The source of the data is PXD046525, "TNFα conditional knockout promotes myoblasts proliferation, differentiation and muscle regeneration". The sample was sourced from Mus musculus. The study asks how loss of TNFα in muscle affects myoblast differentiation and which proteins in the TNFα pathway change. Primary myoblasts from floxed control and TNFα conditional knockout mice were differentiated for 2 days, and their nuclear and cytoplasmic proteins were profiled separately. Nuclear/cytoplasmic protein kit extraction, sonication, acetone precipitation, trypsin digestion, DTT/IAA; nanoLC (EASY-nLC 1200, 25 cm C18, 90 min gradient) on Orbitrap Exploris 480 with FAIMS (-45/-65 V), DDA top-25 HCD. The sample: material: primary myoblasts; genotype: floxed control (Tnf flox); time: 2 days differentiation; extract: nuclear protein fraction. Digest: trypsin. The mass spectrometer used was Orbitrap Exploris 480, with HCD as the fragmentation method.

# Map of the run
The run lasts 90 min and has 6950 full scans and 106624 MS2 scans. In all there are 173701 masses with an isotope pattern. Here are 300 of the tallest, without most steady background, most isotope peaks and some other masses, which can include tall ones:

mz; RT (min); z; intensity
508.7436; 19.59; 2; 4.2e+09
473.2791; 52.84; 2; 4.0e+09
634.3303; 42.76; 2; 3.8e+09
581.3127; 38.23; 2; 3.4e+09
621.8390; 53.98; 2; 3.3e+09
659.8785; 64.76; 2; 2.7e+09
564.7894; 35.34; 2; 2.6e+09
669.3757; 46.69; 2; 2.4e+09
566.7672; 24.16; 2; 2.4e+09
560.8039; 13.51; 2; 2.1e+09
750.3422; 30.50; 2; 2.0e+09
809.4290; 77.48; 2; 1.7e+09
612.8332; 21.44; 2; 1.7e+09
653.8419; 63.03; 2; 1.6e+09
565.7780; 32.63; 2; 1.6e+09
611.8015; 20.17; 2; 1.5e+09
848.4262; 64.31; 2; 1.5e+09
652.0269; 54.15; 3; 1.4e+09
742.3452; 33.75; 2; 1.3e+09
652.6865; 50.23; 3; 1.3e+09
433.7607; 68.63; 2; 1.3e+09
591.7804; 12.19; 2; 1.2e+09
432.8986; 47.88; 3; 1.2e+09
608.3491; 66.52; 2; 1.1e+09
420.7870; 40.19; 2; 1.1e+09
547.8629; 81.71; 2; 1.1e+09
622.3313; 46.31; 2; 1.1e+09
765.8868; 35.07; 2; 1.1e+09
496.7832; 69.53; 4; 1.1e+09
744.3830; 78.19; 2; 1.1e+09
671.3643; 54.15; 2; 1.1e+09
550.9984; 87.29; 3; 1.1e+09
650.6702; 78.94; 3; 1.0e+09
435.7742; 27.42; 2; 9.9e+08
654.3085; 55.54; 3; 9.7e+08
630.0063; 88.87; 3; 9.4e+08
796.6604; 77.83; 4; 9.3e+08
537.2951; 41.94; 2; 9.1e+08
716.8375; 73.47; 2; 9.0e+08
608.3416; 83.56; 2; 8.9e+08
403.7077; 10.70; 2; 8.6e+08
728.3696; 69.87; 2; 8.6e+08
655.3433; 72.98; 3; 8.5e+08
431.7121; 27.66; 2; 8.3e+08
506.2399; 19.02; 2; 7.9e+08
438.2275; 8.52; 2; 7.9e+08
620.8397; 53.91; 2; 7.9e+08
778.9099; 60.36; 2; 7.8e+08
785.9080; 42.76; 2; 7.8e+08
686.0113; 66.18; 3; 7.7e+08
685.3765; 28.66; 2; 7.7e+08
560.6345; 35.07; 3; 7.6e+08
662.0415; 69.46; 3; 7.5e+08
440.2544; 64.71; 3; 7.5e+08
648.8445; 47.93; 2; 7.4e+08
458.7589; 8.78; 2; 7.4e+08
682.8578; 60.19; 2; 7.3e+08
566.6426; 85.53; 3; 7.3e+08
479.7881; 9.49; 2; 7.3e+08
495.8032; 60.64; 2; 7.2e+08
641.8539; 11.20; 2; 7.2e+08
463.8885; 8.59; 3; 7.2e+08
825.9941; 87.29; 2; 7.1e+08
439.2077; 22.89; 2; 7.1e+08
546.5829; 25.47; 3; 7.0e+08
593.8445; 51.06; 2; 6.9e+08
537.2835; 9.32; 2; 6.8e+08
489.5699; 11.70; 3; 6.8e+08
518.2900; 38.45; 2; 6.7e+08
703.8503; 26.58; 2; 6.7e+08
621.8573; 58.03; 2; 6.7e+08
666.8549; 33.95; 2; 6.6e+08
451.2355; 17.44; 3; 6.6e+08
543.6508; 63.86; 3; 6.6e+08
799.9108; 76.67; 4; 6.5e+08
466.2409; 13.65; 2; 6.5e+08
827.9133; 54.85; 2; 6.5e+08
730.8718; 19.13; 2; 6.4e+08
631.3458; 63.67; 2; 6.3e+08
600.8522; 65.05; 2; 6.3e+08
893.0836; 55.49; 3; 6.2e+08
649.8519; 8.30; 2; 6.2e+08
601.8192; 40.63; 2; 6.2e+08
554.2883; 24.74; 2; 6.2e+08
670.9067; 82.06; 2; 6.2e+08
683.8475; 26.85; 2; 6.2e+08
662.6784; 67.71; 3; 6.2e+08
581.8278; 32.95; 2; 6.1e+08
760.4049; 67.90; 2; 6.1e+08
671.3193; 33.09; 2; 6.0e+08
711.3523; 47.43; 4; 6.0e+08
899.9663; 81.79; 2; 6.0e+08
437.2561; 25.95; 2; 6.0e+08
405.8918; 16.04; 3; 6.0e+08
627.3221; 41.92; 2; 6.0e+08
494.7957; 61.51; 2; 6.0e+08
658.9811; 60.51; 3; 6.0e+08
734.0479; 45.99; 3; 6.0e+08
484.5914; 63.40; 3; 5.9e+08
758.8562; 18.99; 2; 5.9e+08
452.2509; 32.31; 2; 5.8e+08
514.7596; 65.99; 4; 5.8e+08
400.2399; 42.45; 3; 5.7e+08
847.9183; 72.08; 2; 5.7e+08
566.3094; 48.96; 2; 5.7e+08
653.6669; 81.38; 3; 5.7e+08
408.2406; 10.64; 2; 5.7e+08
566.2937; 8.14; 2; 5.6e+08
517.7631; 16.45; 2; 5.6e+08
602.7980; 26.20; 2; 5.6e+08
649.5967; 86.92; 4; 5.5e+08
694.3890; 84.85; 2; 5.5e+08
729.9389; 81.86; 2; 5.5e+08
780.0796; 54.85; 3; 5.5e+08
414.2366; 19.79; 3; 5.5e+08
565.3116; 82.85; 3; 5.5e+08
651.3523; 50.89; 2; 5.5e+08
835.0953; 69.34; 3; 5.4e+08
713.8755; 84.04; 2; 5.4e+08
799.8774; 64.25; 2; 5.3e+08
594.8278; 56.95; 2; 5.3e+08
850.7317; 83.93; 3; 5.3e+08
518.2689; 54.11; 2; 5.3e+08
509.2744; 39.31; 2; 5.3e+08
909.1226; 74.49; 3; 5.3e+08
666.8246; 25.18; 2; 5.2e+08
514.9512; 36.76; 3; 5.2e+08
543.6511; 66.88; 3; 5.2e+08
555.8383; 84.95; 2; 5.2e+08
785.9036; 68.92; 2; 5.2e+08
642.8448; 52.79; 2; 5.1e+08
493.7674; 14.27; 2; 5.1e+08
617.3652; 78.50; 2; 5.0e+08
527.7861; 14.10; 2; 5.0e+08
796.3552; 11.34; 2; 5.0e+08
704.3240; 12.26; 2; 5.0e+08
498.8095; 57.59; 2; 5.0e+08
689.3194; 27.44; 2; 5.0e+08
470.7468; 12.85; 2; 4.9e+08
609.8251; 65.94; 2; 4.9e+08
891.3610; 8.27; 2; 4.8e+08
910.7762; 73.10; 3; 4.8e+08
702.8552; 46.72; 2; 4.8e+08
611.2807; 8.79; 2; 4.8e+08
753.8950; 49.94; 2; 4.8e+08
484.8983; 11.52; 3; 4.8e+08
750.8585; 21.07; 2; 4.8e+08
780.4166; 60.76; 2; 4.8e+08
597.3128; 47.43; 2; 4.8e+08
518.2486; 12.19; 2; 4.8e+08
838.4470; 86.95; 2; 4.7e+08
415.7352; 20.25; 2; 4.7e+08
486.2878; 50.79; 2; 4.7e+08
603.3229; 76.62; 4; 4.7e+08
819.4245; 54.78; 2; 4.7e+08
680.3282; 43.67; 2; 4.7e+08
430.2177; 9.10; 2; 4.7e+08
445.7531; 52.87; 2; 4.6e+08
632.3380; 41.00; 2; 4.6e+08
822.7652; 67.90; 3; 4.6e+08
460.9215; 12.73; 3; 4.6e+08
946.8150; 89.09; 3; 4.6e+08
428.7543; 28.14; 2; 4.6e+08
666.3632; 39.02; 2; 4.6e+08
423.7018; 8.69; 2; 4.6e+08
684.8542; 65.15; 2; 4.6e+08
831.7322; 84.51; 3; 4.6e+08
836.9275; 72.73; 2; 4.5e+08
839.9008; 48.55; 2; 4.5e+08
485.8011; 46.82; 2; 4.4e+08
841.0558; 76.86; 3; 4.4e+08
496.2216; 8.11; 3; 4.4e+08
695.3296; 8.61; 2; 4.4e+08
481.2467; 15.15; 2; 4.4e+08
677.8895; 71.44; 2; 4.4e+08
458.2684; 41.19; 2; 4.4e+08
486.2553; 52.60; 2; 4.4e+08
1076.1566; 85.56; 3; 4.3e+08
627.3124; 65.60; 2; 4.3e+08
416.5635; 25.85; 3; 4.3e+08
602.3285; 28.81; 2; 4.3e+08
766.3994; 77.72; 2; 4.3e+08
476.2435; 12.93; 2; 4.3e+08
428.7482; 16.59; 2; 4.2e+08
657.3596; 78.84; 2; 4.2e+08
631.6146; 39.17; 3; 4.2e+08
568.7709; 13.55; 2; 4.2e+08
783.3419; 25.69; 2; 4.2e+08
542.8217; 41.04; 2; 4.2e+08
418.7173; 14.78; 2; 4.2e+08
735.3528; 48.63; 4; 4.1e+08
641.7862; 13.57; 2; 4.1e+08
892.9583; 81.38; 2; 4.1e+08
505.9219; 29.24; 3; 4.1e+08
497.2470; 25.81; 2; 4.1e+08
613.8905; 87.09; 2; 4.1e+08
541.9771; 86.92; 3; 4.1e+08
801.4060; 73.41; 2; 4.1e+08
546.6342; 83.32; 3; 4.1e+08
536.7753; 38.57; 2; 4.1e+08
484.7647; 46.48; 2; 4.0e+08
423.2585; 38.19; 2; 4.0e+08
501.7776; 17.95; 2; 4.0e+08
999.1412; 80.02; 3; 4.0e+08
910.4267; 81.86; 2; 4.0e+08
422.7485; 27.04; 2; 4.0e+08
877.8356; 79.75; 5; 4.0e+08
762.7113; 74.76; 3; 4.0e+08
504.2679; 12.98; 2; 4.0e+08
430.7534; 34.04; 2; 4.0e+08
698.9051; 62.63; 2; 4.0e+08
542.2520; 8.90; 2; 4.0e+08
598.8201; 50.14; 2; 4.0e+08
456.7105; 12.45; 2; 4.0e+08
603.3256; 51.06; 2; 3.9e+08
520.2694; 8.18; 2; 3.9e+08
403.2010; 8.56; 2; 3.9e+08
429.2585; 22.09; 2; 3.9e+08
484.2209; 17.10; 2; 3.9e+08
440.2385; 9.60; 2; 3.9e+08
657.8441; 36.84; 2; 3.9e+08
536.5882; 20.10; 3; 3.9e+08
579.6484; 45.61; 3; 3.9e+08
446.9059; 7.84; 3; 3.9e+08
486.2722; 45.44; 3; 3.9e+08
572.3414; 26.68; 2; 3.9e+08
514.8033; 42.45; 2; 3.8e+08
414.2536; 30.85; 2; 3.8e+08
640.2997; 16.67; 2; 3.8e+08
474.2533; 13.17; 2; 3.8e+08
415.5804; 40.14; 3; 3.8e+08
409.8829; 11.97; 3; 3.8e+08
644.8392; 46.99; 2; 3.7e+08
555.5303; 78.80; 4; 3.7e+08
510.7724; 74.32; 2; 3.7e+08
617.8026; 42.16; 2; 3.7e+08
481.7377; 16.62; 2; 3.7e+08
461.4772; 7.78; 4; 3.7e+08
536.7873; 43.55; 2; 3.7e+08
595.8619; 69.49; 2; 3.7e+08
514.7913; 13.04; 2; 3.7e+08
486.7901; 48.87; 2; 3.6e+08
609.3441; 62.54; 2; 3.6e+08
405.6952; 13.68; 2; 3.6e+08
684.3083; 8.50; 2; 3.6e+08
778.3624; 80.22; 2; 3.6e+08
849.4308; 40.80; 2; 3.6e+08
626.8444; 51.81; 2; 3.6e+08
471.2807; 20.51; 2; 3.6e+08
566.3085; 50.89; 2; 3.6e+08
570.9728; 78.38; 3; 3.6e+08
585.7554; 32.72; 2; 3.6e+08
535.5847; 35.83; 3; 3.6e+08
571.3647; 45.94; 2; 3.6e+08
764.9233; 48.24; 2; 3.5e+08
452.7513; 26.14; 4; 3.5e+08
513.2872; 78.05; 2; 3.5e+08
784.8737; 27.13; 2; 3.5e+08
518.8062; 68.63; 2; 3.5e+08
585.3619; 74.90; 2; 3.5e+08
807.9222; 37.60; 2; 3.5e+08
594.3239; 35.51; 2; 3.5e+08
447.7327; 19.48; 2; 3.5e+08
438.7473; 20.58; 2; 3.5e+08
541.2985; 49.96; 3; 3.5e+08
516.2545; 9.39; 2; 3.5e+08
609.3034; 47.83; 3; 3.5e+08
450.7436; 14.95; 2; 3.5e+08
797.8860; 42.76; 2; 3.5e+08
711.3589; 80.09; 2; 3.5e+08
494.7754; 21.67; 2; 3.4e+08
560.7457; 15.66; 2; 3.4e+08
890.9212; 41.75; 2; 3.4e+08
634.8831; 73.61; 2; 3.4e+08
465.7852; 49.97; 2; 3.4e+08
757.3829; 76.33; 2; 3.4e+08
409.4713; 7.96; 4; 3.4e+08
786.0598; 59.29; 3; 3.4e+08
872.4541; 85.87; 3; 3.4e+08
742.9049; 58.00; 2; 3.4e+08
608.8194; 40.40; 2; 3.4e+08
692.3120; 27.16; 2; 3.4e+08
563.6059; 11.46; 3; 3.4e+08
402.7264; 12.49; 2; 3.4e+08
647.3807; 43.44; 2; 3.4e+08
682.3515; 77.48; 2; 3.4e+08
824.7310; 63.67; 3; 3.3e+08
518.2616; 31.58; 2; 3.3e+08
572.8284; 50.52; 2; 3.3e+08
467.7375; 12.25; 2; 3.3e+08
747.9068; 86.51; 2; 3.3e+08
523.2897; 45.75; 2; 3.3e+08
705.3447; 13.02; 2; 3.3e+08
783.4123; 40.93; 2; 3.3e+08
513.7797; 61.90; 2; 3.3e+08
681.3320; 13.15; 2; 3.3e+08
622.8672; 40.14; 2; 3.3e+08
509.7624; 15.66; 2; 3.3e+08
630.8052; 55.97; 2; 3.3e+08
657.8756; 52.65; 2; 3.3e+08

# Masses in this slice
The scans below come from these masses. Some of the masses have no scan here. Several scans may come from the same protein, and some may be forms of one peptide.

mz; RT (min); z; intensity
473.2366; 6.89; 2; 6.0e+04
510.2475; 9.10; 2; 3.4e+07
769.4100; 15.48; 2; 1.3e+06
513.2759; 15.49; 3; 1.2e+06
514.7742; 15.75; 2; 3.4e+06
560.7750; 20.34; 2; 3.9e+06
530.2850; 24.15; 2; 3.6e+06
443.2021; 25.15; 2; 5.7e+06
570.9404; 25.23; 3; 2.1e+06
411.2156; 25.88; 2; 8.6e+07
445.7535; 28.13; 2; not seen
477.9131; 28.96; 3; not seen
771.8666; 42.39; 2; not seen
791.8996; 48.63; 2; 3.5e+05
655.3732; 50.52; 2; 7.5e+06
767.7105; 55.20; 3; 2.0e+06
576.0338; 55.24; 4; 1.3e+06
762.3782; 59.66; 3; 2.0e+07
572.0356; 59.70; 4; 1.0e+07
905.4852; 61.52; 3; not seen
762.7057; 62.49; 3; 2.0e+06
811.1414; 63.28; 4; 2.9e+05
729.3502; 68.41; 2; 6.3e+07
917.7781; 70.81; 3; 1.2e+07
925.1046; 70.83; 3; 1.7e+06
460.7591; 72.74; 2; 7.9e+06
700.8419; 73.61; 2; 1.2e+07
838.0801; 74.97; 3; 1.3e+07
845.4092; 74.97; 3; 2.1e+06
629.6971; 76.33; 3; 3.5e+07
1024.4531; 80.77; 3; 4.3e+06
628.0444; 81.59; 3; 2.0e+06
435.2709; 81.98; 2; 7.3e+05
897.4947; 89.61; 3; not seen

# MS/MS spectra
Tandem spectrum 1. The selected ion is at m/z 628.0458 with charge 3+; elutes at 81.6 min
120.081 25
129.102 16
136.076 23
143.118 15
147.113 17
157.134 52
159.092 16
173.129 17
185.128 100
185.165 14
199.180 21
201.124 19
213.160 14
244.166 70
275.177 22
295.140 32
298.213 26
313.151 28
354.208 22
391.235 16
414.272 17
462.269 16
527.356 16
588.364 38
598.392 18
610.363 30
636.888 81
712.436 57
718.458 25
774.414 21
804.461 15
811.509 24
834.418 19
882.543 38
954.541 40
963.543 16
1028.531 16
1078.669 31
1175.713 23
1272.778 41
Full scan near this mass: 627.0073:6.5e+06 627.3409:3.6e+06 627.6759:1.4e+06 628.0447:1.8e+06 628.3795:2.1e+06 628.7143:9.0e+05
Annotated peaks: 185.128 is b2 | 636.888 is y13^2+ | 244.166 is y2 | 712.436 is y7 | 157.134 is a2 | 1272.778 is y13 | 588.364 is y12^2+ | 882.543 is y9 | 295.140 is int. PSQ-H2O | 1078.669 is y11 | 610.363 is b6 | 313.151 is int. PSQ | 298.213 is b3 | 811.509 is y8 | 1175.713 is y12 | 598.392 is y6 | 414.272 is y4 | 147.113 is y1 | 527.356 is y5 | 462.269 is int. PPPVA | 129.102 is y1-H2O | 391.235 is int. PPPV | 804.461 is b8
Best candidate: ALLPSQPPPVAVNALGLPK (confidence 0.99)
Source protein: Palladin (Palld, Q9ET54)

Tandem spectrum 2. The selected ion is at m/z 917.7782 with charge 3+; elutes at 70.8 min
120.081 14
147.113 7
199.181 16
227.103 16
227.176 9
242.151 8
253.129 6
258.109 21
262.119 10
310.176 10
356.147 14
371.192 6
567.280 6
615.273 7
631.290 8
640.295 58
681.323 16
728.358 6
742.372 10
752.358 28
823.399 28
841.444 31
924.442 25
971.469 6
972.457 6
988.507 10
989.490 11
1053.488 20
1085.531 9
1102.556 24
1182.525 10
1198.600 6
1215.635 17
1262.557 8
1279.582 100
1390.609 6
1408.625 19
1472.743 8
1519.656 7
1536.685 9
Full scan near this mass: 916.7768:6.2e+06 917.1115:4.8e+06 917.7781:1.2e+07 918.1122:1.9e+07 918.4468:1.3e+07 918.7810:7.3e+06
Annotated peaks: 1279.582 is y11 | 640.295 is y11^2+ | 841.444 is b9 | 823.399 is y7 | 752.358 is y6 | 924.442 is y8 | 1102.556 is b11 | 258.109 is int. QE | 1053.488 is y9 | 1408.625 is y12 | 1215.635 is b12 | 227.103 is int. EP | 681.323 is y5 | 199.181 is a2 | 120.081 is imm(F) | 356.147 is int. EPE | 262.119 is int. FN | 310.176 is y2 | 1182.525 is y10 | 742.372 is b8 | 988.507 is b10 | 227.176 is b2 | 1085.531 is b11-NH3 | 1536.685 is y13 | 242.151 is int. IQ | 1262.557 is y11-NH3 | 1472.743 is b14 | 631.290 is y11-H2O^2+ | 147.113 is y1 | 1519.656 is y13-NH3 | 567.280 is y4 | 1390.609 is y12-H2O | 371.192 is int. IQE
Best candidate: LLGADSANVFNIQEPEETAANQEYK (confidence 0.99)
Source protein: a variant or close relative of Palladin (Palld, Q9ET54)

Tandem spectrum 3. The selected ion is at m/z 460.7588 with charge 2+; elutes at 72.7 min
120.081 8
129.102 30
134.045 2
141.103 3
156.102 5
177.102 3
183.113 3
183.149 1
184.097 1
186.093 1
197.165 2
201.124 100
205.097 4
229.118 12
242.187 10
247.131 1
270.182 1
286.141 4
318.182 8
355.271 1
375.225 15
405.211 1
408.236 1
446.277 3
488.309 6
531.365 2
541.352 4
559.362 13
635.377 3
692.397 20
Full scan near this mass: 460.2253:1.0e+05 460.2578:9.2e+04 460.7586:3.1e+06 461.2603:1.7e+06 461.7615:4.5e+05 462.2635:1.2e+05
Annotated peaks: 201.124 is a2 | 692.397 is y6 | 375.225 is y3 | 229.118 is b2 | 242.187 is int. IK | 318.182 is int. IGF | 120.081 is imm(F) | 488.309 is y4 | 286.141 is b3 | 205.097 is int. GF | 446.277 is int. GFIK | 177.102 is int. GF-CO | 635.377 is y5 | 134.045 is y1 | 355.271 is int. IKL | 247.131 is y2
Best candidate: DIGFIKLD (confidence 0.99)
Source protein: Small ribosomal subunit protein uS14 (Rps29, P62274)

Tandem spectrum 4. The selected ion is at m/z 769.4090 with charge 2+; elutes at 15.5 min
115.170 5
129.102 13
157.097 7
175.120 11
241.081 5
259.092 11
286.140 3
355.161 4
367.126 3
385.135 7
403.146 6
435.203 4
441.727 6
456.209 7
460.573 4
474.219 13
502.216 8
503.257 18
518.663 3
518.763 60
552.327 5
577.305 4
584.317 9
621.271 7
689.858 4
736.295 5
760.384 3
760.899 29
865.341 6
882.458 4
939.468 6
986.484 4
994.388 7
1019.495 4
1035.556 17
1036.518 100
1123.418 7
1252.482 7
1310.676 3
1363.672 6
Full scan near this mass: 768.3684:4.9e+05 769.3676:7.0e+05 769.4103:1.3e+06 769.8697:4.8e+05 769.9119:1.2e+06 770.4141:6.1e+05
Annotated peaks: 760.899 is parent-NH3^2+ | 503.257 is y4 | 1035.556 is b10 | 175.120 is y1 | 1363.672 is b13 | 552.327 is b5 | 986.484 is y9 | 1310.676 is y12
Best candidate: RAPVQPLTGDQAER (confidence 0.90)
Source protein: Palladin (Palld, Q9ET54)
Likely interfering peptide: EESGVPGPNSPPTNR/2 at m/z 769.37, with 259.092 is b2 | 403.146 is b4 | 502.216 is b5 | 584.317 is y5 | 939.468 is y9 | 1036.518 is y10

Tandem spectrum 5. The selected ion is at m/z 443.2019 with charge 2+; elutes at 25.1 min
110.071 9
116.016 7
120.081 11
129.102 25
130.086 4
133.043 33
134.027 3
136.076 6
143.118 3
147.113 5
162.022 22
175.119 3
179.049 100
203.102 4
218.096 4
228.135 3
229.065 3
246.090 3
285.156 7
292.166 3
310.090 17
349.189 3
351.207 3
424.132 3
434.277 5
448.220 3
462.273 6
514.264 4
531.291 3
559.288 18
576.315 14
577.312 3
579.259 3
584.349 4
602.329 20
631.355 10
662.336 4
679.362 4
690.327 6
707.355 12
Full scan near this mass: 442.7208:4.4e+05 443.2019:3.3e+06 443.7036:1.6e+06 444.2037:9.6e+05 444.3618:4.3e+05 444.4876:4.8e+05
Annotated peaks: 179.049 is y1 | 133.043 is imm(C(cam)) | 559.288 is b5-NH3 | 310.090 is y2 | 576.315 is b5 | 707.355 is b6 | 285.156 is int. GLN | 690.327 is b6-NH3 | 462.273 is b4 | 136.076 is imm(Y) | 434.277 is a4 | 679.362 is a6 | 218.096 is int. NM-CO | 246.090 is int. NM | 349.189 is b3 | 448.220 is int. YGLN | 292.166 is b2 | 228.135 is int. LN | 424.132 is y3
Best candidate: KYGLNMC[Carbamidomethyl] (confidence 0.98)
Source protein: Small ribosomal subunit protein uS14 (Rps29, P62274)

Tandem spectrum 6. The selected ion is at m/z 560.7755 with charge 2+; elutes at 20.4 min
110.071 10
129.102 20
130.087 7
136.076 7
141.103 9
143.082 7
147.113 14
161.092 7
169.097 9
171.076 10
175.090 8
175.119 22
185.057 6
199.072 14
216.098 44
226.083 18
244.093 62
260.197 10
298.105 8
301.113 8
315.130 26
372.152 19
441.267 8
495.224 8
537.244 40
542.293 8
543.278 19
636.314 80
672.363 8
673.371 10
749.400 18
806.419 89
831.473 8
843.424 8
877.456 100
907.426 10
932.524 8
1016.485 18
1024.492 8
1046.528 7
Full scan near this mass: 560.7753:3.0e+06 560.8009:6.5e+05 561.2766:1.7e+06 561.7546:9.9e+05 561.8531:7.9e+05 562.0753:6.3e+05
Annotated peaks: 877.456 is y9 | 806.419 is y8 | 636.314 is y6 | 244.093 is b2 | 216.098 is a2 | 537.244 is y5 | 315.130 is b3 | 175.119 is y1 | 372.152 is b4 | 226.083 is b2-H2O | 749.400 is y7 | 298.105 is b3-NH3
Best candidate: NEAGIVSCTAR (confidence 0.99)
Source protein: Palladin (Palld, Q9ET54) (or a close relative)

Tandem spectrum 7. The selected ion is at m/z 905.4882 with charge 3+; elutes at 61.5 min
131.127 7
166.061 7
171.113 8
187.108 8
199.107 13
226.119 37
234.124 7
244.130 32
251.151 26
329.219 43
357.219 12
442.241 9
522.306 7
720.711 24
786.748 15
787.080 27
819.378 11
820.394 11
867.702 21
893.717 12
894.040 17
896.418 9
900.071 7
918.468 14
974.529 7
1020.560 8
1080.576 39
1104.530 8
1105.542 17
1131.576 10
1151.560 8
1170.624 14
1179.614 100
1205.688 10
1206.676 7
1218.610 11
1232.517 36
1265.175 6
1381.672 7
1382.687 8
Annotated peaks: 1179.614 is y21^2+ | 329.219 is a4 | 1080.576 is y19^2+ | 226.119 is b3-H2O | 244.130 is b3 | 1170.624 is y21-H2O^2+ | 199.107 is int. PT | 357.219 is b4 | 1205.688 is y11 | 442.241 is y4 | 187.108 is b2 | 1020.560 is y9 | 171.113 is int. GL | 974.529 is y17^2+
Best candidate: VSGLPTPDLSWQLDGKPIRPDSAHK (confidence 0.90)
Source protein: Palladin (Palld, Q9ET54)

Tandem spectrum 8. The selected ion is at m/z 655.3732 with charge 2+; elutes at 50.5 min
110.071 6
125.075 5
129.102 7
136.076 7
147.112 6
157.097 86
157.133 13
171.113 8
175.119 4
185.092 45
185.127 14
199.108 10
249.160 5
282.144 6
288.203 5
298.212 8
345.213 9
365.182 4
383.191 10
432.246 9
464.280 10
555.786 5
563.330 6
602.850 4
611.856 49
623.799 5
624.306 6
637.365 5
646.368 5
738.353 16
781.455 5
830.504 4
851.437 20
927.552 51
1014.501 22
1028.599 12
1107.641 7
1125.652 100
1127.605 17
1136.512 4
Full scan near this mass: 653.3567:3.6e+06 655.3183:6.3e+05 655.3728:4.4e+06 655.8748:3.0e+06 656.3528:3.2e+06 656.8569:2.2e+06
Annotated peaks: 1125.652 is y11 | 157.097 is a2 | 927.552 is y9 | 611.856 is y12^2+ | 185.092 is b2 | 185.127 is int. AL | 157.133 is int. AL-CO | 1028.599 is y10 | 464.280 is y9^2+ | 383.191 is b4 | 199.108 is int. PT | 432.246 is y4 | 345.213 is y3 | 298.212 is int. ALL | 171.113 is int. PT-CO | 1107.641 is y11-H2O | 129.102 is y1-H2O | 563.330 is y11^2+ | 147.112 is y1 | 282.144 is b3 | 646.368 is parent-H2O^2+ | 365.182 is b4-H2O | 830.504 is y8 | 602.850 is y12-H2O^2+
Best candidate: SPPTPTALLSPTK (confidence 0.99)
Source protein: Palladin (Palld, Q9ET54)

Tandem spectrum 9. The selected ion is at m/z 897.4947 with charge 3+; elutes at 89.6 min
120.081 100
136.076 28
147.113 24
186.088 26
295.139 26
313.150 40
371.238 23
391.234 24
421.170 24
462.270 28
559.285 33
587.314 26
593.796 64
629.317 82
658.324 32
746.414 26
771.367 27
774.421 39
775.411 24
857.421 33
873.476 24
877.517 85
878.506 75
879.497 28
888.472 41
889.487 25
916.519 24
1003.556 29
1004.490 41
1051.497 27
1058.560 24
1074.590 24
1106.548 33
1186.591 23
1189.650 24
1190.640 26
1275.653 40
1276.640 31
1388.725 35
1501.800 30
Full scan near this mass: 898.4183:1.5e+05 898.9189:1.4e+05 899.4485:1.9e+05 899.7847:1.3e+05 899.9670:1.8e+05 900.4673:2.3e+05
Annotated peaks: 120.081 is imm(F) | 877.517 is y9 | 1004.490 is b10 | 313.150 is int. PSQ | 1275.653 is b13 | 1388.725 is b14 | 857.421 is b9 | 1501.800 is b15 | 462.270 is int. PPPVA | 295.139 is int. PSQ-H2O | 1189.650 is y12 | 1074.590 is y11-H2O | 391.234 is int. PPPV | 1186.591 is b12-H2O
Best candidate: FGPSQTPAAFLSALLPSQPPPVAVNAL (confidence 0.60)
Source protein: Palladin (Palld, Q9ET54), if the peptide is right

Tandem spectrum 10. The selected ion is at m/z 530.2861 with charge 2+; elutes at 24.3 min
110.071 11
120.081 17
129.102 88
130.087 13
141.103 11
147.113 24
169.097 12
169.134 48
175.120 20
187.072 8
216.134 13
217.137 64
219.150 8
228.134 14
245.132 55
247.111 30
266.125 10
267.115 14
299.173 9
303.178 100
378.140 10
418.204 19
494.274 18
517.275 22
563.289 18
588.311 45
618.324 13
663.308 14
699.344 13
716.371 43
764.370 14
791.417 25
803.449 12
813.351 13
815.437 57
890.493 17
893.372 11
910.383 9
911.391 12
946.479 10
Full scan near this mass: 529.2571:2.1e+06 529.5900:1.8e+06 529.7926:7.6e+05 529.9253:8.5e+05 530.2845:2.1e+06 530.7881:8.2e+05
Annotated peaks: 303.178 is y2 | 217.137 is a2 | 815.437 is y7 | 245.132 is b2 | 588.311 is y5 | 716.371 is y6 | 517.275 is y4 | 175.120 is y1 | 418.204 is y3 | 228.134 is int. VQ | 699.344 is y6-NH3 | 946.479 is y8 | 299.173 is int. VQA
Best candidate: LMVQAVN[Deamidated]QR (confidence 0.99)
Source protein: Palladin (Palld, Q9ET54)

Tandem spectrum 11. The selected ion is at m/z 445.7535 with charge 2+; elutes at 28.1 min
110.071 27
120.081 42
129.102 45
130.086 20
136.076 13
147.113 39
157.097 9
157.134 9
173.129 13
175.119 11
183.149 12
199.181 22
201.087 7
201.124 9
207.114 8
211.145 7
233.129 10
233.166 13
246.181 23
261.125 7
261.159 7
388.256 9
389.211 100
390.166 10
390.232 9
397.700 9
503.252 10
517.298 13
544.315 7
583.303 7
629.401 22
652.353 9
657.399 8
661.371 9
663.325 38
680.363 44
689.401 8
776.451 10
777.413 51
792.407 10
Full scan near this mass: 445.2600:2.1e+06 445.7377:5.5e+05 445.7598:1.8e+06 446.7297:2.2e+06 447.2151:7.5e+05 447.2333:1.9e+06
Annotated peaks: 389.211 is y6^2+ | 777.413 is y6 | 129.102 is y1-H2O | 680.363 is y5 | 147.113 is y1 | 130.086 is y1-NH3 | 136.076 is imm(Y) | 517.298 is y4 | 183.149 is a2 | 390.166 is int. PYE | 503.252 is b4 | 233.129 is int. PY-CO | 388.256 is y3 | 211.145 is b2 | 261.125 is int. PY
Best candidate: LPYELQK (confidence 0.99)
Source protein: Heat shock 70 kDa protein 4L (Hspa4l, P48722)

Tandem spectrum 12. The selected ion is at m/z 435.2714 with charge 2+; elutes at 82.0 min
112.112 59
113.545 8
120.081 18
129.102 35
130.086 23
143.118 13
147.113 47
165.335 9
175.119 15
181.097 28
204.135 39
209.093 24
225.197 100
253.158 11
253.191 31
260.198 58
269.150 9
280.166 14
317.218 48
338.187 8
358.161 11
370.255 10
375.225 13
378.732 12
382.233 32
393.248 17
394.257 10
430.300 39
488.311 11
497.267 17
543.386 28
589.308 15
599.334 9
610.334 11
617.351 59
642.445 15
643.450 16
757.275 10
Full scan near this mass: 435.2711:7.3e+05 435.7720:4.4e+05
Annotated peaks: none
Best candidate: no reliable match

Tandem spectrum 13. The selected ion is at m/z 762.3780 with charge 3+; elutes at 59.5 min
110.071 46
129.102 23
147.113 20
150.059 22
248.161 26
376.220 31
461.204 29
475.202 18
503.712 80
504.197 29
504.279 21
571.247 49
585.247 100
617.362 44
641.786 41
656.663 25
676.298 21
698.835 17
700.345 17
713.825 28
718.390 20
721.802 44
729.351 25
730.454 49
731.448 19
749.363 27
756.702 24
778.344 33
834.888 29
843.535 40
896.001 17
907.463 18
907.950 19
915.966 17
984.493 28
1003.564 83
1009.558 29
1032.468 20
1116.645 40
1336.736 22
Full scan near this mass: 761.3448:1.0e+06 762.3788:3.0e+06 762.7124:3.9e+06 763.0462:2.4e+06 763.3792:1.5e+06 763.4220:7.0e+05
Annotated peaks: 585.247 is b10^2+ | 1003.564 is y9 | 503.712 is b9^2+ | 730.454 is y7 | 110.071 is imm(H) | 617.362 is y6 | 721.802 is b12^2+ | 641.786 is b11^2+ | 843.535 is y8 | 1116.645 is y10 | 778.344 is b13^2+ | 376.220 is y4 | 834.888 is b14^2+ | 984.493 is y17^2+ | 248.161 is y2 | 729.351 is y19^3+ | 656.663 is y17^3+ | 756.702 is parent-NH3^3+ | 129.102 is y1-H2O | 1336.736 is y12 | 504.279 is y5 | 147.113 is y1 | 475.202 is b8^2+ | 700.345 is y18^3+ | 915.966 is y16^2+
Best candidate: VSMHQDNHGYIC[Carbamidomethyl]LLIQGATK (confidence 0.99)
Source protein: Palladin (Palld, Q9ET54)

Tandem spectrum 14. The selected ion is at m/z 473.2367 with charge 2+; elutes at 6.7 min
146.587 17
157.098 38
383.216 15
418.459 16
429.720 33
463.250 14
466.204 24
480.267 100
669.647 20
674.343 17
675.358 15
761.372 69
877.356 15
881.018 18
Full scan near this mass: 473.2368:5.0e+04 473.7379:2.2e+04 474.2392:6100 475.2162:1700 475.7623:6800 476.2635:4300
Annotated peaks: 480.267 is y4 | 761.372 is y7 | 157.098 is a2 | 429.720 is y8^2+ | 466.204 is b5 | 674.343 is y6 | 383.216 is y3 | 463.250 is y4-NH3
Best candidate: SPSGHPHAR (confidence 0.99)
Source protein: Palladin (Palld, Q9ET54)

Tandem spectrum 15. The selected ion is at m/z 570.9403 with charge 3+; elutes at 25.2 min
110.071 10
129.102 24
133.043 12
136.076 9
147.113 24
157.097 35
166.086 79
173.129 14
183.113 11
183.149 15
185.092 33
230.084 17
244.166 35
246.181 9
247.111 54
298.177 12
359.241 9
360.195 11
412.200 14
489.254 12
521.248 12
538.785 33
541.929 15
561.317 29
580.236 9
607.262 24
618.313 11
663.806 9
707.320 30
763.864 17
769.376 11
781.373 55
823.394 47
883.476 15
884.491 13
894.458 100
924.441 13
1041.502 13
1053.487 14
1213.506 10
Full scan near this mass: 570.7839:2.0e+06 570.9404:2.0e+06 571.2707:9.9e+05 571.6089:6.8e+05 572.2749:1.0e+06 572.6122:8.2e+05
Annotated peaks: 823.394 is y7 | 244.166 is y2 | 157.097 is a2 | 185.092 is b2 | 707.320 is y12^2+ | 129.102 is y1-H2O | 147.113 is y1 | 607.262 is y10^2+ | 763.864 is y13^2+ | 541.929 is y14^3+ | 1053.487 is y9 | 412.200 is y7^2+ | 924.441 is y8 | 133.043 is imm(C(cam)) | 298.177 is b3 | 1213.506 is y10 | 110.071 is imm(H) | 663.806 is y11^2+ | 580.236 is int. PSHEE
Best candidate: SPISLC[Carbamidomethyl]ETPSHEEPK (confidence 0.99)
Source protein: Palladin (Palld, Q9ET54)
Likely interfering peptide: VM[Oxidation]IYQDEVK/2 at m/z 570.78, with 246.181 is y2 | 247.111 is b2 | 360.195 is b3 | 618.313 is y5 | 781.373 is y6 | 894.458 is y7

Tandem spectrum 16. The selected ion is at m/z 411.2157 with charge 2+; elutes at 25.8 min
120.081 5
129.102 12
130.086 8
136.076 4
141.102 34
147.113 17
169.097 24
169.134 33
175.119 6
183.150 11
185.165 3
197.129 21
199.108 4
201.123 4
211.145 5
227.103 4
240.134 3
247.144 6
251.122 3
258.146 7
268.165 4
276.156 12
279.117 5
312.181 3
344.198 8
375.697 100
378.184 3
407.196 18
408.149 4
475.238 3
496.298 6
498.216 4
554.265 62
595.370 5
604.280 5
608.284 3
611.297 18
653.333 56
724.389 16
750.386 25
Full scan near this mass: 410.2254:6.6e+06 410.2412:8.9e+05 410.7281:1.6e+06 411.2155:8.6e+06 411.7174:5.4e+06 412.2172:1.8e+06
Annotated peaks: 375.697 is y6^2+ | 554.265 is y4 | 653.333 is y5 | 141.102 is a2 | 169.134 is int. PV-CO | 750.386 is y6 | 169.097 is b2 | 197.129 is int. PV | 407.196 is y3 | 147.113 is y1 | 129.102 is y1-H2O | 276.156 is y2 | 344.198 is int. PVF | 130.086 is y1-NH3 | 258.146 is y2-H2O | 247.144 is int. VF | 120.081 is imm(F) | 279.117 is int. FM | 604.280 is int. PVFME | 268.165 is b3 | 251.122 is int. FM-CO | 475.238 is int. PVFM | 378.184 is int. VFM
Best candidate: APVFMEK (confidence 0.99)
Source protein: Palladin (Palld, Q9ET54)

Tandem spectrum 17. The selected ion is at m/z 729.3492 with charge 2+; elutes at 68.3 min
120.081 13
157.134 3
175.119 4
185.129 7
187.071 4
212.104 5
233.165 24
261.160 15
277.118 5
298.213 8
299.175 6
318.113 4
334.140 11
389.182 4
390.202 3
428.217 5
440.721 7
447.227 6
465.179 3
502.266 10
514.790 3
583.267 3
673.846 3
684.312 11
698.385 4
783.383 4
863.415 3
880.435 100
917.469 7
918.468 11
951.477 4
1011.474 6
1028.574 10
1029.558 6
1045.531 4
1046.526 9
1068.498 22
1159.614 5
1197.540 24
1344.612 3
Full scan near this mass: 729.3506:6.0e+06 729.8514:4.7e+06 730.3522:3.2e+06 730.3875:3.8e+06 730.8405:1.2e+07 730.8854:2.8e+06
Annotated peaks: 880.435 is y7 | 233.165 is a2 | 1197.540 is y10 | 1068.498 is y9 | 261.160 is b2 | 120.081 is imm(F) | 684.312 is y5 | 334.140 is int. FEG | 440.721 is y7^2+ | 447.227 is b4 | 1011.474 is y8 | 277.118 is int. FE | 783.383 is y6 | 175.119 is y1 | 318.113 is int. EGM | 187.071 is int. EG | 583.267 is y4 | 465.179 is int. FEGM | 390.202 is b3 | 863.415 is y7-NH3 | 1344.612 is y11
Best candidate: IFEGMPVTFTC[Carbamidomethyl]R (confidence 0.99)
Source protein: Palladin (Palld, Q9ET54)

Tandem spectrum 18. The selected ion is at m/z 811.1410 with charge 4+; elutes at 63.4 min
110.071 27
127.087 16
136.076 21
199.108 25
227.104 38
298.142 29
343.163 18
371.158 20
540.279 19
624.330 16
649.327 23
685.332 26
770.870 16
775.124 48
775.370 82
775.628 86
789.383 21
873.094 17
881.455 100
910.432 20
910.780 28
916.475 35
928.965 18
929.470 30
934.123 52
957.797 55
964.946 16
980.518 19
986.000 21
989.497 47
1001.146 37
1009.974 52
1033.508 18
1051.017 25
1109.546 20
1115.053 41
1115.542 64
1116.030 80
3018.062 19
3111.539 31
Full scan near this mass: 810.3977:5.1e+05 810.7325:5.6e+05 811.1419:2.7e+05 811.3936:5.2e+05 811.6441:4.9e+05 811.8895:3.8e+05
Annotated peaks: 881.455 is y7 | 775.628 is y27^4+ 2nd isotope | 775.370 is y27^4+ isotope | 957.797 is y25^3+ | 1009.974 is y17^2+ | 934.123 is y24^3+ | 775.124 is y27^4+ | 1115.053 is y19^2+ | 298.142 is int. PEA | 110.071 is imm(H) | 685.332 is y5 | 789.383 is b8 | 136.076 is imm(Y) | 910.432 is y23^3+ | 1109.546 is y9 | 371.158 is b4 | 980.518 is y8 | 343.163 is y5^2+
Best candidate: SGPEAALYSHPLPESC[Carbamidomethyl]LGEHEVPVPSYYR (confidence 0.90)
Source protein: Homeobox protein Hox-C10 (Hoxc10, P31257)

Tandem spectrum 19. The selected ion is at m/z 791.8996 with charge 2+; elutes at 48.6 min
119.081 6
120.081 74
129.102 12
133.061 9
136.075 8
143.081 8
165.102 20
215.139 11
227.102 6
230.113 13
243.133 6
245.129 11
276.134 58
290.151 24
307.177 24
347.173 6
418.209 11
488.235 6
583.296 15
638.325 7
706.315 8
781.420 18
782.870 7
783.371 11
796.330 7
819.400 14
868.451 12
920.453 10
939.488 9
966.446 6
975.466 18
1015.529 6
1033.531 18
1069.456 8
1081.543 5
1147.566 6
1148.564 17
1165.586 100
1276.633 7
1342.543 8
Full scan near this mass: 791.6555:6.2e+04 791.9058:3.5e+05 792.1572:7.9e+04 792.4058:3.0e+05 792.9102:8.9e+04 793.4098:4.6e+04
Annotated peaks: 1165.586 is y11 | 120.081 is imm(F) | 276.134 is int. FQ | 290.151 is b3 | 781.420 is y7 | 1148.564 is y11-NH3 | 583.296 is y11^2+ | 868.451 is y8 | 215.139 is int. LT | 418.209 is b4 | 939.488 is y9 | 133.061 is y1 | 143.081 is b2 | 638.325 is y12-H2O^2+ | 347.173 is int. AFQ | 1147.566 is y11-H2O | 227.102 is int. PE
Best candidate: AAFQPEASPSHLTLN (confidence 0.99)
Source protein: Palladin (Palld, Q9ET54)

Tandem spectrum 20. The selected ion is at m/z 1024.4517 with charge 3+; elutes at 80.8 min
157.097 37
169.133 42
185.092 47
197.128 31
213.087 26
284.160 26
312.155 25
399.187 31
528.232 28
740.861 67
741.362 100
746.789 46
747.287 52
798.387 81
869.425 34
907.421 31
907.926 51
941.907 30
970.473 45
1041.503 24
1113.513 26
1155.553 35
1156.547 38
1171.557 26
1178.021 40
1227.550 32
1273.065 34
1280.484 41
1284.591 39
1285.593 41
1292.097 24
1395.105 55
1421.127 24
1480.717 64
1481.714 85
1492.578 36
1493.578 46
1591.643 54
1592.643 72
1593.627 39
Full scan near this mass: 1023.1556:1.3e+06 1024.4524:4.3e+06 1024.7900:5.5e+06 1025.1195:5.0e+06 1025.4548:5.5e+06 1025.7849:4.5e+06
Annotated peaks: 741.362 is y13^2+ isotope | 1481.714 is y13 isotope | 798.387 is y6 | 1592.643 is b15 isotope | 740.861 is y13^2+ | 1480.717 is y13 | 1591.643 is b15 | 185.092 is b2 | 1493.578 is b14 isotope | 970.473 is y8 | 169.133 is int. PV-CO | 1280.484 is b12 | 1285.593 is y11 isotope | 1284.591 is y11 | 157.097 is a2 | 1492.578 is b14 | 1155.553 is y10 | 869.425 is y7 | 399.187 is b4 | 197.128 is int. PV | 528.232 is b5 | 213.087 is int. DP | 284.160 is b3 | 312.155 is int. PVD | 1041.503 is y9
Best candidate: SPVDESGDEVQDPDVPVENATAPFFEMK plus a sodium ion in place of a proton (+21.982 Da), site not determined (confidence 0.40)
Source protein: Palladin (Palld, Q9ET54), if the peptide is right

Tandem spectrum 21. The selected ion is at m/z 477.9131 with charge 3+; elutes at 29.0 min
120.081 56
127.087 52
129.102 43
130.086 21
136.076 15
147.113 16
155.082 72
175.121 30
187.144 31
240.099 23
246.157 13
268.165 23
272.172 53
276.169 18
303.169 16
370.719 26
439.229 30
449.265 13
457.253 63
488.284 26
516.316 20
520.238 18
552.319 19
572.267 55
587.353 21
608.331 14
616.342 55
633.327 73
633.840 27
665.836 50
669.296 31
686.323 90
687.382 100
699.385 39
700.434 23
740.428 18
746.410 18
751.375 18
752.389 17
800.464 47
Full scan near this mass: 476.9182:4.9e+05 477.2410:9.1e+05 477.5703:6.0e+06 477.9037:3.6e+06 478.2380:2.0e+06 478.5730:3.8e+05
Annotated peaks: 686.323 is y6 | 633.327 is b5 | 457.253 is y4 | 120.081 is imm(F) | 572.267 is b10-NH3^2+ | 272.172 is y2 | 669.296 is y6-NH3 | 175.121 is y1 | 276.169 is b2 | 520.238 is b4 | 746.410 is b6
Best candidate: FKEDLLNN[Deamidated]GQPR (confidence 0.95)
Source protein: Palladin (Palld, Q9ET54)

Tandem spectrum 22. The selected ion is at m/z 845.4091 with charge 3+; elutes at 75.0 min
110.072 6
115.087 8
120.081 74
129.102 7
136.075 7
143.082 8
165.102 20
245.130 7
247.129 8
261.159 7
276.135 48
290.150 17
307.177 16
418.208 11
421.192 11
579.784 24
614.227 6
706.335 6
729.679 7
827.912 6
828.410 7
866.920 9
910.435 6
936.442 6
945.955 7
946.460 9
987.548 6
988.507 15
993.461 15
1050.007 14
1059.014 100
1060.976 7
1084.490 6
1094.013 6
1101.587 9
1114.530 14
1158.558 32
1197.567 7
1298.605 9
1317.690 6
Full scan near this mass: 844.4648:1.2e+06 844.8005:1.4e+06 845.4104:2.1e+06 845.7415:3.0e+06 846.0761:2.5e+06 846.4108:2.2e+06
Annotated peaks: 1059.014 is y20^2+ | 120.081 is imm(F) | 276.135 is int. FQ | 290.150 is b3 | 1050.007 is y20-H2O^2+ | 1114.530 is y21-NH3^2+ | 418.208 is b4 | 866.920 is y16^2+ | 1298.605 is y12 | 946.460 is y18^2+ isotope | 115.087 is a2 | 247.129 is y2 | 143.082 is b2 | 1197.567 is y11 | 945.955 is y18^2+ | 614.227 is y5 | 910.435 is y17^2+ | 1084.490 is y10 | 110.072 is imm(H)
Best candidate: AAFQPEASPSHLTLNSGLVESEDL + a sodium ion in place of a proton (+21.982 Da) (site open) (confidence 0.40)
Source protein: Palladin (Palld, Q9ET54), if the peptide is right

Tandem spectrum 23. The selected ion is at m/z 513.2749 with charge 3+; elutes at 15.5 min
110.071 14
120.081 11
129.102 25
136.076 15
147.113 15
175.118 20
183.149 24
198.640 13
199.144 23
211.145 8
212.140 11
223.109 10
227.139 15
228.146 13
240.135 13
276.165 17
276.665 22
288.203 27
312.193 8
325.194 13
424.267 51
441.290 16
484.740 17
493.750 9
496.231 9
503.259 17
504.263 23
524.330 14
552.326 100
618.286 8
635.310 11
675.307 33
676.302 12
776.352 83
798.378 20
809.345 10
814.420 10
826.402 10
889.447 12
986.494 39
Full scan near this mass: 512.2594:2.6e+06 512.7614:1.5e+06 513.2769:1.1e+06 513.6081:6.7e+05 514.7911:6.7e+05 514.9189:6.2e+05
Same neutral mass as scan 4, at another charge and at about the same time. Shared peaks include that scan's b5, y1, y4 and y9.
Annotated peaks: 552.326 is b5 | 776.352 is y7 | 424.267 is b4 | 986.494 is y9 | 675.307 is y6 | 183.149 is int. PL-CO | 276.665 is b5^2+ | 175.118 is y1 | 503.259 is y4 | 484.740 is y9-H2O^2+ | 524.330 is a5 | 228.146 is b2 | 889.447 is y8 | 493.750 is y9^2+ | 312.193 is int. PLT | 211.145 is int. PL | 618.286 is y5
Best candidate: RAPVQPLTGDQAER (confidence 0.99)
Source protein: Palladin (Palld, Q9ET54)

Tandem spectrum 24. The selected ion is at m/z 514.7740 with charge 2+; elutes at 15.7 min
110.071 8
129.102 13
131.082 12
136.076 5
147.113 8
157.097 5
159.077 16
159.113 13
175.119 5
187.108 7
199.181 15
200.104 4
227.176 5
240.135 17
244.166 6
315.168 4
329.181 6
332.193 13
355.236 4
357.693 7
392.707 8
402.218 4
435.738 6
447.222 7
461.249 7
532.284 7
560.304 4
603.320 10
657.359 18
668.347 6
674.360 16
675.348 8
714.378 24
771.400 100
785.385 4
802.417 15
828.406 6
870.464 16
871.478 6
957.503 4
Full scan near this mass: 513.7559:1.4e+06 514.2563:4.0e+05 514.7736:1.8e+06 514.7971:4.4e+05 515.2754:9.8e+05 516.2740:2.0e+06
Annotated peaks: 771.400 is y8 | 714.378 is y7 | 657.359 is y6 | 240.135 is b3-H2O | 159.077 is b2 | 870.464 is y9 | 129.102 is y1-H2O | 159.113 is int. SV-CO | 332.193 is y3 | 131.082 is a2 | 147.113 is y1 | 357.693 is y7^2+ | 447.222 is y4 | 187.108 is int. SV | 329.181 is y6^2+ | 435.738 is y9^2+ | 157.097 is int. VG | 560.304 is y5 | 957.503 is y10 | 315.168 is b4
Best candidate: ASVGGPLDGQK (confidence 0.99)
Source protein: Palladin (Palld, Q9ET54)

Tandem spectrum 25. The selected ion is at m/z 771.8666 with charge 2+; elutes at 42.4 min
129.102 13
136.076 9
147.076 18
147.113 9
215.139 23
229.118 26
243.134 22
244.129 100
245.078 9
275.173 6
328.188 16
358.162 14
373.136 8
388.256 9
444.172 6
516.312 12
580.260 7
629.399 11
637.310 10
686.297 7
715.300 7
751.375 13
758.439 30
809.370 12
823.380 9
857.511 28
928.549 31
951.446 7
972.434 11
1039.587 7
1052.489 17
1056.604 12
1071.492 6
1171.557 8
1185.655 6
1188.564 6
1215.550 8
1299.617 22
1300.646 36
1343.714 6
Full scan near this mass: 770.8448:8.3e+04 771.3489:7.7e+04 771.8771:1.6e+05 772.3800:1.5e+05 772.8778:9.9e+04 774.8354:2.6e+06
Annotated peaks: 244.129 is y2 | 229.118 is b2 | 1299.617 is b10 | 147.076 is y1 | 1052.489 is y8 | 328.188 is b3 | 637.310 is y5 | 136.076 is imm(Y) | 823.380 is y6 | 1215.550 is y9 | 1171.557 is b9 | 951.446 is y7 | 580.260 is int. QWHQ
Best candidate: LDVYTQWHQQPQ (confidence 0.90)
Source protein: Palladin (Palld, Q9ET54)

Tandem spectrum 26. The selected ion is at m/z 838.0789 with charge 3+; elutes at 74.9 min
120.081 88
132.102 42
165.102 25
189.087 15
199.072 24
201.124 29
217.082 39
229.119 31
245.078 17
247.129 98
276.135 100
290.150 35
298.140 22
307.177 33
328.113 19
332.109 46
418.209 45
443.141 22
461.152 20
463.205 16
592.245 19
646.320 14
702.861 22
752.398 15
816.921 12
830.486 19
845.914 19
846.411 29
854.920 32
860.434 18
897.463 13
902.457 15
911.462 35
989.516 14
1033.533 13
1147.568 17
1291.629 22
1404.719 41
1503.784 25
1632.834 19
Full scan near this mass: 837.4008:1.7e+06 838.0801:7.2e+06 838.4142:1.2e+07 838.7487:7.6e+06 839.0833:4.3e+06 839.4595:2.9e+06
Annotated peaks: 276.135 is int. FQ | 247.129 is y2 | 120.081 is imm(F) | 332.109 is int. SED | 418.209 is b4 | 132.102 is y1 | 217.082 is int. ES | 911.462 is b18^2+ | 290.150 is b3 | 854.920 is b17^2+ | 229.119 is y2-H2O | 846.411 is b17-NH3^2+ | 199.072 is int. ES-H2O | 298.140 is int. PEA | 461.152 is int. ESED | 592.245 is y5 | 845.914 is b17-H2O^2+ | 245.078 is int. ED | 463.205 is y4 | 902.457 is b18-H2O^2+ | 189.087 is int. ES-CO
Best candidate: AAFQPEASPSHLTLNSGLVESEDL (confidence 0.90)
Source protein: Palladin (Palld, Q9ET54)

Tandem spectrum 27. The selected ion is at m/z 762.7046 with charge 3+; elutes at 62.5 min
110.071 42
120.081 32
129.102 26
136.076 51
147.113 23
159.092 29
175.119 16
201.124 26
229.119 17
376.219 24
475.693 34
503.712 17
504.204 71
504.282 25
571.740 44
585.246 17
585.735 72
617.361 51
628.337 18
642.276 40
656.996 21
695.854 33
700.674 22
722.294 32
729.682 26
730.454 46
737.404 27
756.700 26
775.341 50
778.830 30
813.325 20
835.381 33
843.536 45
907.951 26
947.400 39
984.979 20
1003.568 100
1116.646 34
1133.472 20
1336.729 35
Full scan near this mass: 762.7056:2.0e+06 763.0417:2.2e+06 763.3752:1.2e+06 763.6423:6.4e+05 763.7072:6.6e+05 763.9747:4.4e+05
Relative to scan 13, the neutral mass is about 0.98 Da heavier. Recurring here: that scan's y4, y5, y6, y7, y8, y9, y10 and y12. Shifted by that mass, divided by the ion's charge: that scan's b8^2+ to 475.693, b9^2+ to 504.204, b10^2+ to 585.735, b11^2+ to 642.276, b12^2+ to 722.294.
Annotated peaks: 1003.568 is y9 | 585.735 is b10^2+ | 504.204 is b9^2+ | 617.361 is y6 | 136.076 is imm(Y) | 730.454 is y7 | 843.536 is y8 | 110.071 is imm(H) | 642.276 is b11^2+ | 1336.729 is y12 | 1116.646 is y10 | 475.693 is b8^2+ | 835.381 is b14^2+ | 722.294 is b12^2+ | 778.830 is b13^2+ | 737.404 is y13^2+ | 756.700 is parent-H2O^3+ | 129.102 is y1-H2O | 907.951 is y16-NH3^2+ | 729.682 is y19^3+ | 504.282 is y5 | 376.219 is y4 | 147.113 is y1 | 700.674 is y18^3+ | 656.996 is y17^3+ | 813.325 is b7 | 984.979 is y17^2+
Best candidate: VSMHQDN[Deamidated]HGYIC[Carbamidomethyl]LLIQGATK (confidence 0.90)
Source protein: Palladin (Palld, Q9ET54)

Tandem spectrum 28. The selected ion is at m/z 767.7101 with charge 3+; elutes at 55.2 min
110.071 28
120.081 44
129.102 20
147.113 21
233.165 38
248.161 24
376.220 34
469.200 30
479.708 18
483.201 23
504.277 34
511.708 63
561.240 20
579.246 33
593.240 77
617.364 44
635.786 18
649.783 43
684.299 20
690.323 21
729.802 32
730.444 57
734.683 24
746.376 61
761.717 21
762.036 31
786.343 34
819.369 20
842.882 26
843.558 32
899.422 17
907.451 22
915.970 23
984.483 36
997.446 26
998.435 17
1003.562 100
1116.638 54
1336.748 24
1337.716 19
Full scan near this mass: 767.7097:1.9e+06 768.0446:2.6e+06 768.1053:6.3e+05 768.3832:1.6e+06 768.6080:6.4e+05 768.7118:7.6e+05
Compared with scan 13, this peptide measures about 16.00 Da heavier. Shared peaks include scan 13's y5, y6, y7, y9, y10, y12, y16^2+ and y17^2+. Shifted by that mass, divided by the ion's charge: scan 13's b8^2+ to 483.201, b9^2+ to 511.708, b10^2+ to 593.240, b11^2+ to 649.783, b12^2+ to 729.802.
Annotated peaks: 1003.562 is y9 | 593.240 is b10^2+ | 511.708 is b9^2+ | 746.376 is parent-CH4SO^3+ | 730.444 is y7 | 1116.638 is y10 | 617.364 is y6 | 649.783 is b11^2+ | 984.483 is y17^2+ | 786.343 is b13^2+ | 504.277 is y5 | 376.220 is y4 | 729.802 is b12^2+ | 762.036 is parent-NH3^3+ | 110.071 is imm(H) | 842.882 is b14^2+ | 248.161 is y2 | 1336.748 is y12 | 734.683 is y19^3+ | 915.970 is y16^2+ | 483.201 is b8^2+ | 907.451 is y16-NH3^2+ | 147.113 is y1 | 761.717 is parent-H2O^3+ | 129.102 is y1-H2O | 899.422 is b15^2+
Best candidate: VSM[Oxidation]HQDNHGYIC[Carbamidomethyl]LLIQGATK (confidence 0.99)
Source protein: Palladin (Palld, Q9ET54)

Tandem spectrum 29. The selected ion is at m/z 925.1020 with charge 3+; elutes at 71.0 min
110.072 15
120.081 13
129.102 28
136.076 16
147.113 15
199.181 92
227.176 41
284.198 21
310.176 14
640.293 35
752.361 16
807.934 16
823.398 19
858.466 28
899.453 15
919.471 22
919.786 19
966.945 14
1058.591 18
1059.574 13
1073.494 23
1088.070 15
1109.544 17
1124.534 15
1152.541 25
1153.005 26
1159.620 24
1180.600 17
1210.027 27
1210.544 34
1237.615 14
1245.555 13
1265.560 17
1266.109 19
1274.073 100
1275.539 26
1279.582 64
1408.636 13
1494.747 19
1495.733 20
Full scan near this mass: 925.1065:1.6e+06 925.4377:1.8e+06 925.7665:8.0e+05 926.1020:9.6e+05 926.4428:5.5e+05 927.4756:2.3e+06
Annotated peaks: none
Best candidate: unidentified

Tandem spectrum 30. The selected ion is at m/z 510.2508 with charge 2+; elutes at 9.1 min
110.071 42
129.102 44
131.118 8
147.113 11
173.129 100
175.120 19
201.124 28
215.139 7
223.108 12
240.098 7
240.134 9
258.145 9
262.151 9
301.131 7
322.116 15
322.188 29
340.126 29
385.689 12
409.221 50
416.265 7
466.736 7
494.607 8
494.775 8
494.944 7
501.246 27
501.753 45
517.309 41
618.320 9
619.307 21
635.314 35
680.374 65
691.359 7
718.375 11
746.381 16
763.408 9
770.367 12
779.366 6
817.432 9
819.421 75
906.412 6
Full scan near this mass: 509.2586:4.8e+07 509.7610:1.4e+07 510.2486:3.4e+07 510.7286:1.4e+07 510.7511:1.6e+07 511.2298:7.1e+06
Annotated peaks: 680.374 is y5 | 409.221 is y6^2+ | 110.071 is imm(H) | 517.309 is y4 | 340.126 is b3 | 501.246 is parent-H2O^2+ | 175.120 is y1 | 322.116 is b3-H2O | 817.432 is y6 | 416.265 is y3 | 466.736 is y7^2+
Best candidate: SDHYTIQR (confidence 0.99)
Source protein: Palladin (Palld, Q9ET54)

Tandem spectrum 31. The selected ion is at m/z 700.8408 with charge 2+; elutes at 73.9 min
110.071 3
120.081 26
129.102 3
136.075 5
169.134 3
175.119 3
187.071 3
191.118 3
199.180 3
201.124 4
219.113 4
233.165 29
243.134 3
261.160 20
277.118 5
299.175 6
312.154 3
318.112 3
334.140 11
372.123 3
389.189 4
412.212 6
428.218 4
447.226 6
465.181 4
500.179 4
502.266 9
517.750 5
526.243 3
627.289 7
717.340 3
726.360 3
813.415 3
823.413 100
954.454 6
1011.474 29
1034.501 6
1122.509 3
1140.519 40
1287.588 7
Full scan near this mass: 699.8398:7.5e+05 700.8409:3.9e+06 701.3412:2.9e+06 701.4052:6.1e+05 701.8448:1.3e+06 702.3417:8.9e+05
Against scan 17, this peptide measures about 57.02 Da lighter. The peaks in common include that scan's b2, b4 and y1. Shifted by that mass, divided by the ion's charge: scan 17's y4 to 526.243, y5 to 627.289, y6 to 726.360, y7 to 823.413, y7^2+ to 412.212.
Annotated peaks: 823.413 is y7 | 1140.519 is y10 | 233.165 is a2 | 1011.474 is y9 | 120.081 is imm(F) | 261.160 is b2 | 334.140 is int. FEG | 627.289 is y5 | 1287.588 is y11 | 412.212 is y7^2+ | 954.454 is y8 | 447.226 is b4 | 277.118 is int. FE | 201.124 is int. VT | 465.181 is int. FEGM | 318.112 is int. EGM | 726.360 is y6 | 187.071 is int. EG | 175.119 is y1 | 1122.509 is y10-H2O | 526.243 is y4
Best candidate: IFEGMPVTFTCR (confidence 0.99)
Source protein: Palladin (Palld, Q9ET54)

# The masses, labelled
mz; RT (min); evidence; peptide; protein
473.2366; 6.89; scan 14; SPSGHPHAR; Palld
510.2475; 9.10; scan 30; SDHYTIQR; Palld
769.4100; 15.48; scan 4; RAPVQPLTGDQAER; Palld
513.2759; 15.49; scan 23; RAPVQPLTGDQAER; Palld
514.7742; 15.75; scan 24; ASVGGPLDGQK; Palld
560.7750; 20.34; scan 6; NEAGIVSCTAR; Palld (or a close relative)
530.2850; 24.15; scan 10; LMVQAVN[Deamidated]QR; Palld
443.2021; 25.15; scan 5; KYGLNMC[Carbamidomethyl]; Rps29
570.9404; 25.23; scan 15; SPISLC[Carbamidomethyl]ETPSHEEPK; Palld
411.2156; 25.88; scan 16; APVFMEK; Palld
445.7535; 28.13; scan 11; LPYELQK; Hspa4l
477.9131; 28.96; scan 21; FKEDLLNN[Deamidated]GQPR; Palld
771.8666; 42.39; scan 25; LDVYTQWHQQPQ; Palld
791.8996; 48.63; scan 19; AAFQPEASPSHLTLN; Palld
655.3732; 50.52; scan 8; SPPTPTALLSPTK; Palld
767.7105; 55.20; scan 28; VSM[Oxidation]HQDNHGYIC[Carbamidomethyl]LLIQGATK; Palld
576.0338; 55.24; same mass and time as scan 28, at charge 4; VSM[Oxidation]HQDNHGYIC[Carbamidomethyl]LLIQGATK; Palld
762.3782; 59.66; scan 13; VSMHQDNHGYIC[Carbamidomethyl]LLIQGATK; Palld
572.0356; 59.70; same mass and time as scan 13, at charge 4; VSMHQDNHGYIC[Carbamidomethyl]LLIQGATK; Palld
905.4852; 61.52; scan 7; VSGLPTPDLSWQLDGKPIRPDSAHK; Palld
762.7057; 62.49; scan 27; VSMHQDN[Deamidated]HGYIC[Carbamidomethyl]LLIQGATK; Palld
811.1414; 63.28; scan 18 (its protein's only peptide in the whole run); SGPEAALYSHPLPESC[Carbamidomethyl]LGEHEVPVPSYYR; Hoxc10 (rests on one peptide)
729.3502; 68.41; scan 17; IFEGMPVTFTC[Carbamidomethyl]R; Palld
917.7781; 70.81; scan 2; LLGADSANVFNIQEPEETAANQEYK; a variant or close relative of Palld
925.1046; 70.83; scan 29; unknown; -
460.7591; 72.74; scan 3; DIGFIKLD; Rps29
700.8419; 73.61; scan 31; IFEGMPVTFTCR; Palld
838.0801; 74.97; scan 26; AAFQPEASPSHLTLNSGLVESEDL; Palld
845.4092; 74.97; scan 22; AAFQPEASPSHLTLNSGLVESEDL, carrying a sodium ion in place of a proton (+21.982 Da) at an undetermined site (only a guess); Palld, if the peptide is right
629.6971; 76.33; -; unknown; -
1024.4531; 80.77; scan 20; SPVDESGDEVQDPDVPVENATAPFFEMK and a sodium ion in place of a proton (+21.982 Da), position not fixed by the fragments (only a guess); Palld, if the peptide is right
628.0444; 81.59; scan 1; ALLPSQPPPVAVNALGLPK; Palld
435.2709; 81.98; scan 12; unknown; -
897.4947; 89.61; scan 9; FGPSQTPAAFLSALLPSQPPPVAVNAL (uncertain); Palld, if the peptide is right

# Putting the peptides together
- Scans 1, 2, 4, 6, 7, 8, 10, 13, 14, 15, 16, 17, 19, 21, 23, 24, 25, 26, 27, 28, 30 and 31: 18 peptides of Palladin (Palld, Q9ET54) or of its close relatives. Scans 9, 20 and 22 may belong here too.
- Scans 3 and 5: 2 peptides of Small ribosomal subunit protein uS14 (Rps29, P62274). These scans cover residues 33-39 and 49-56 of its 56 residues.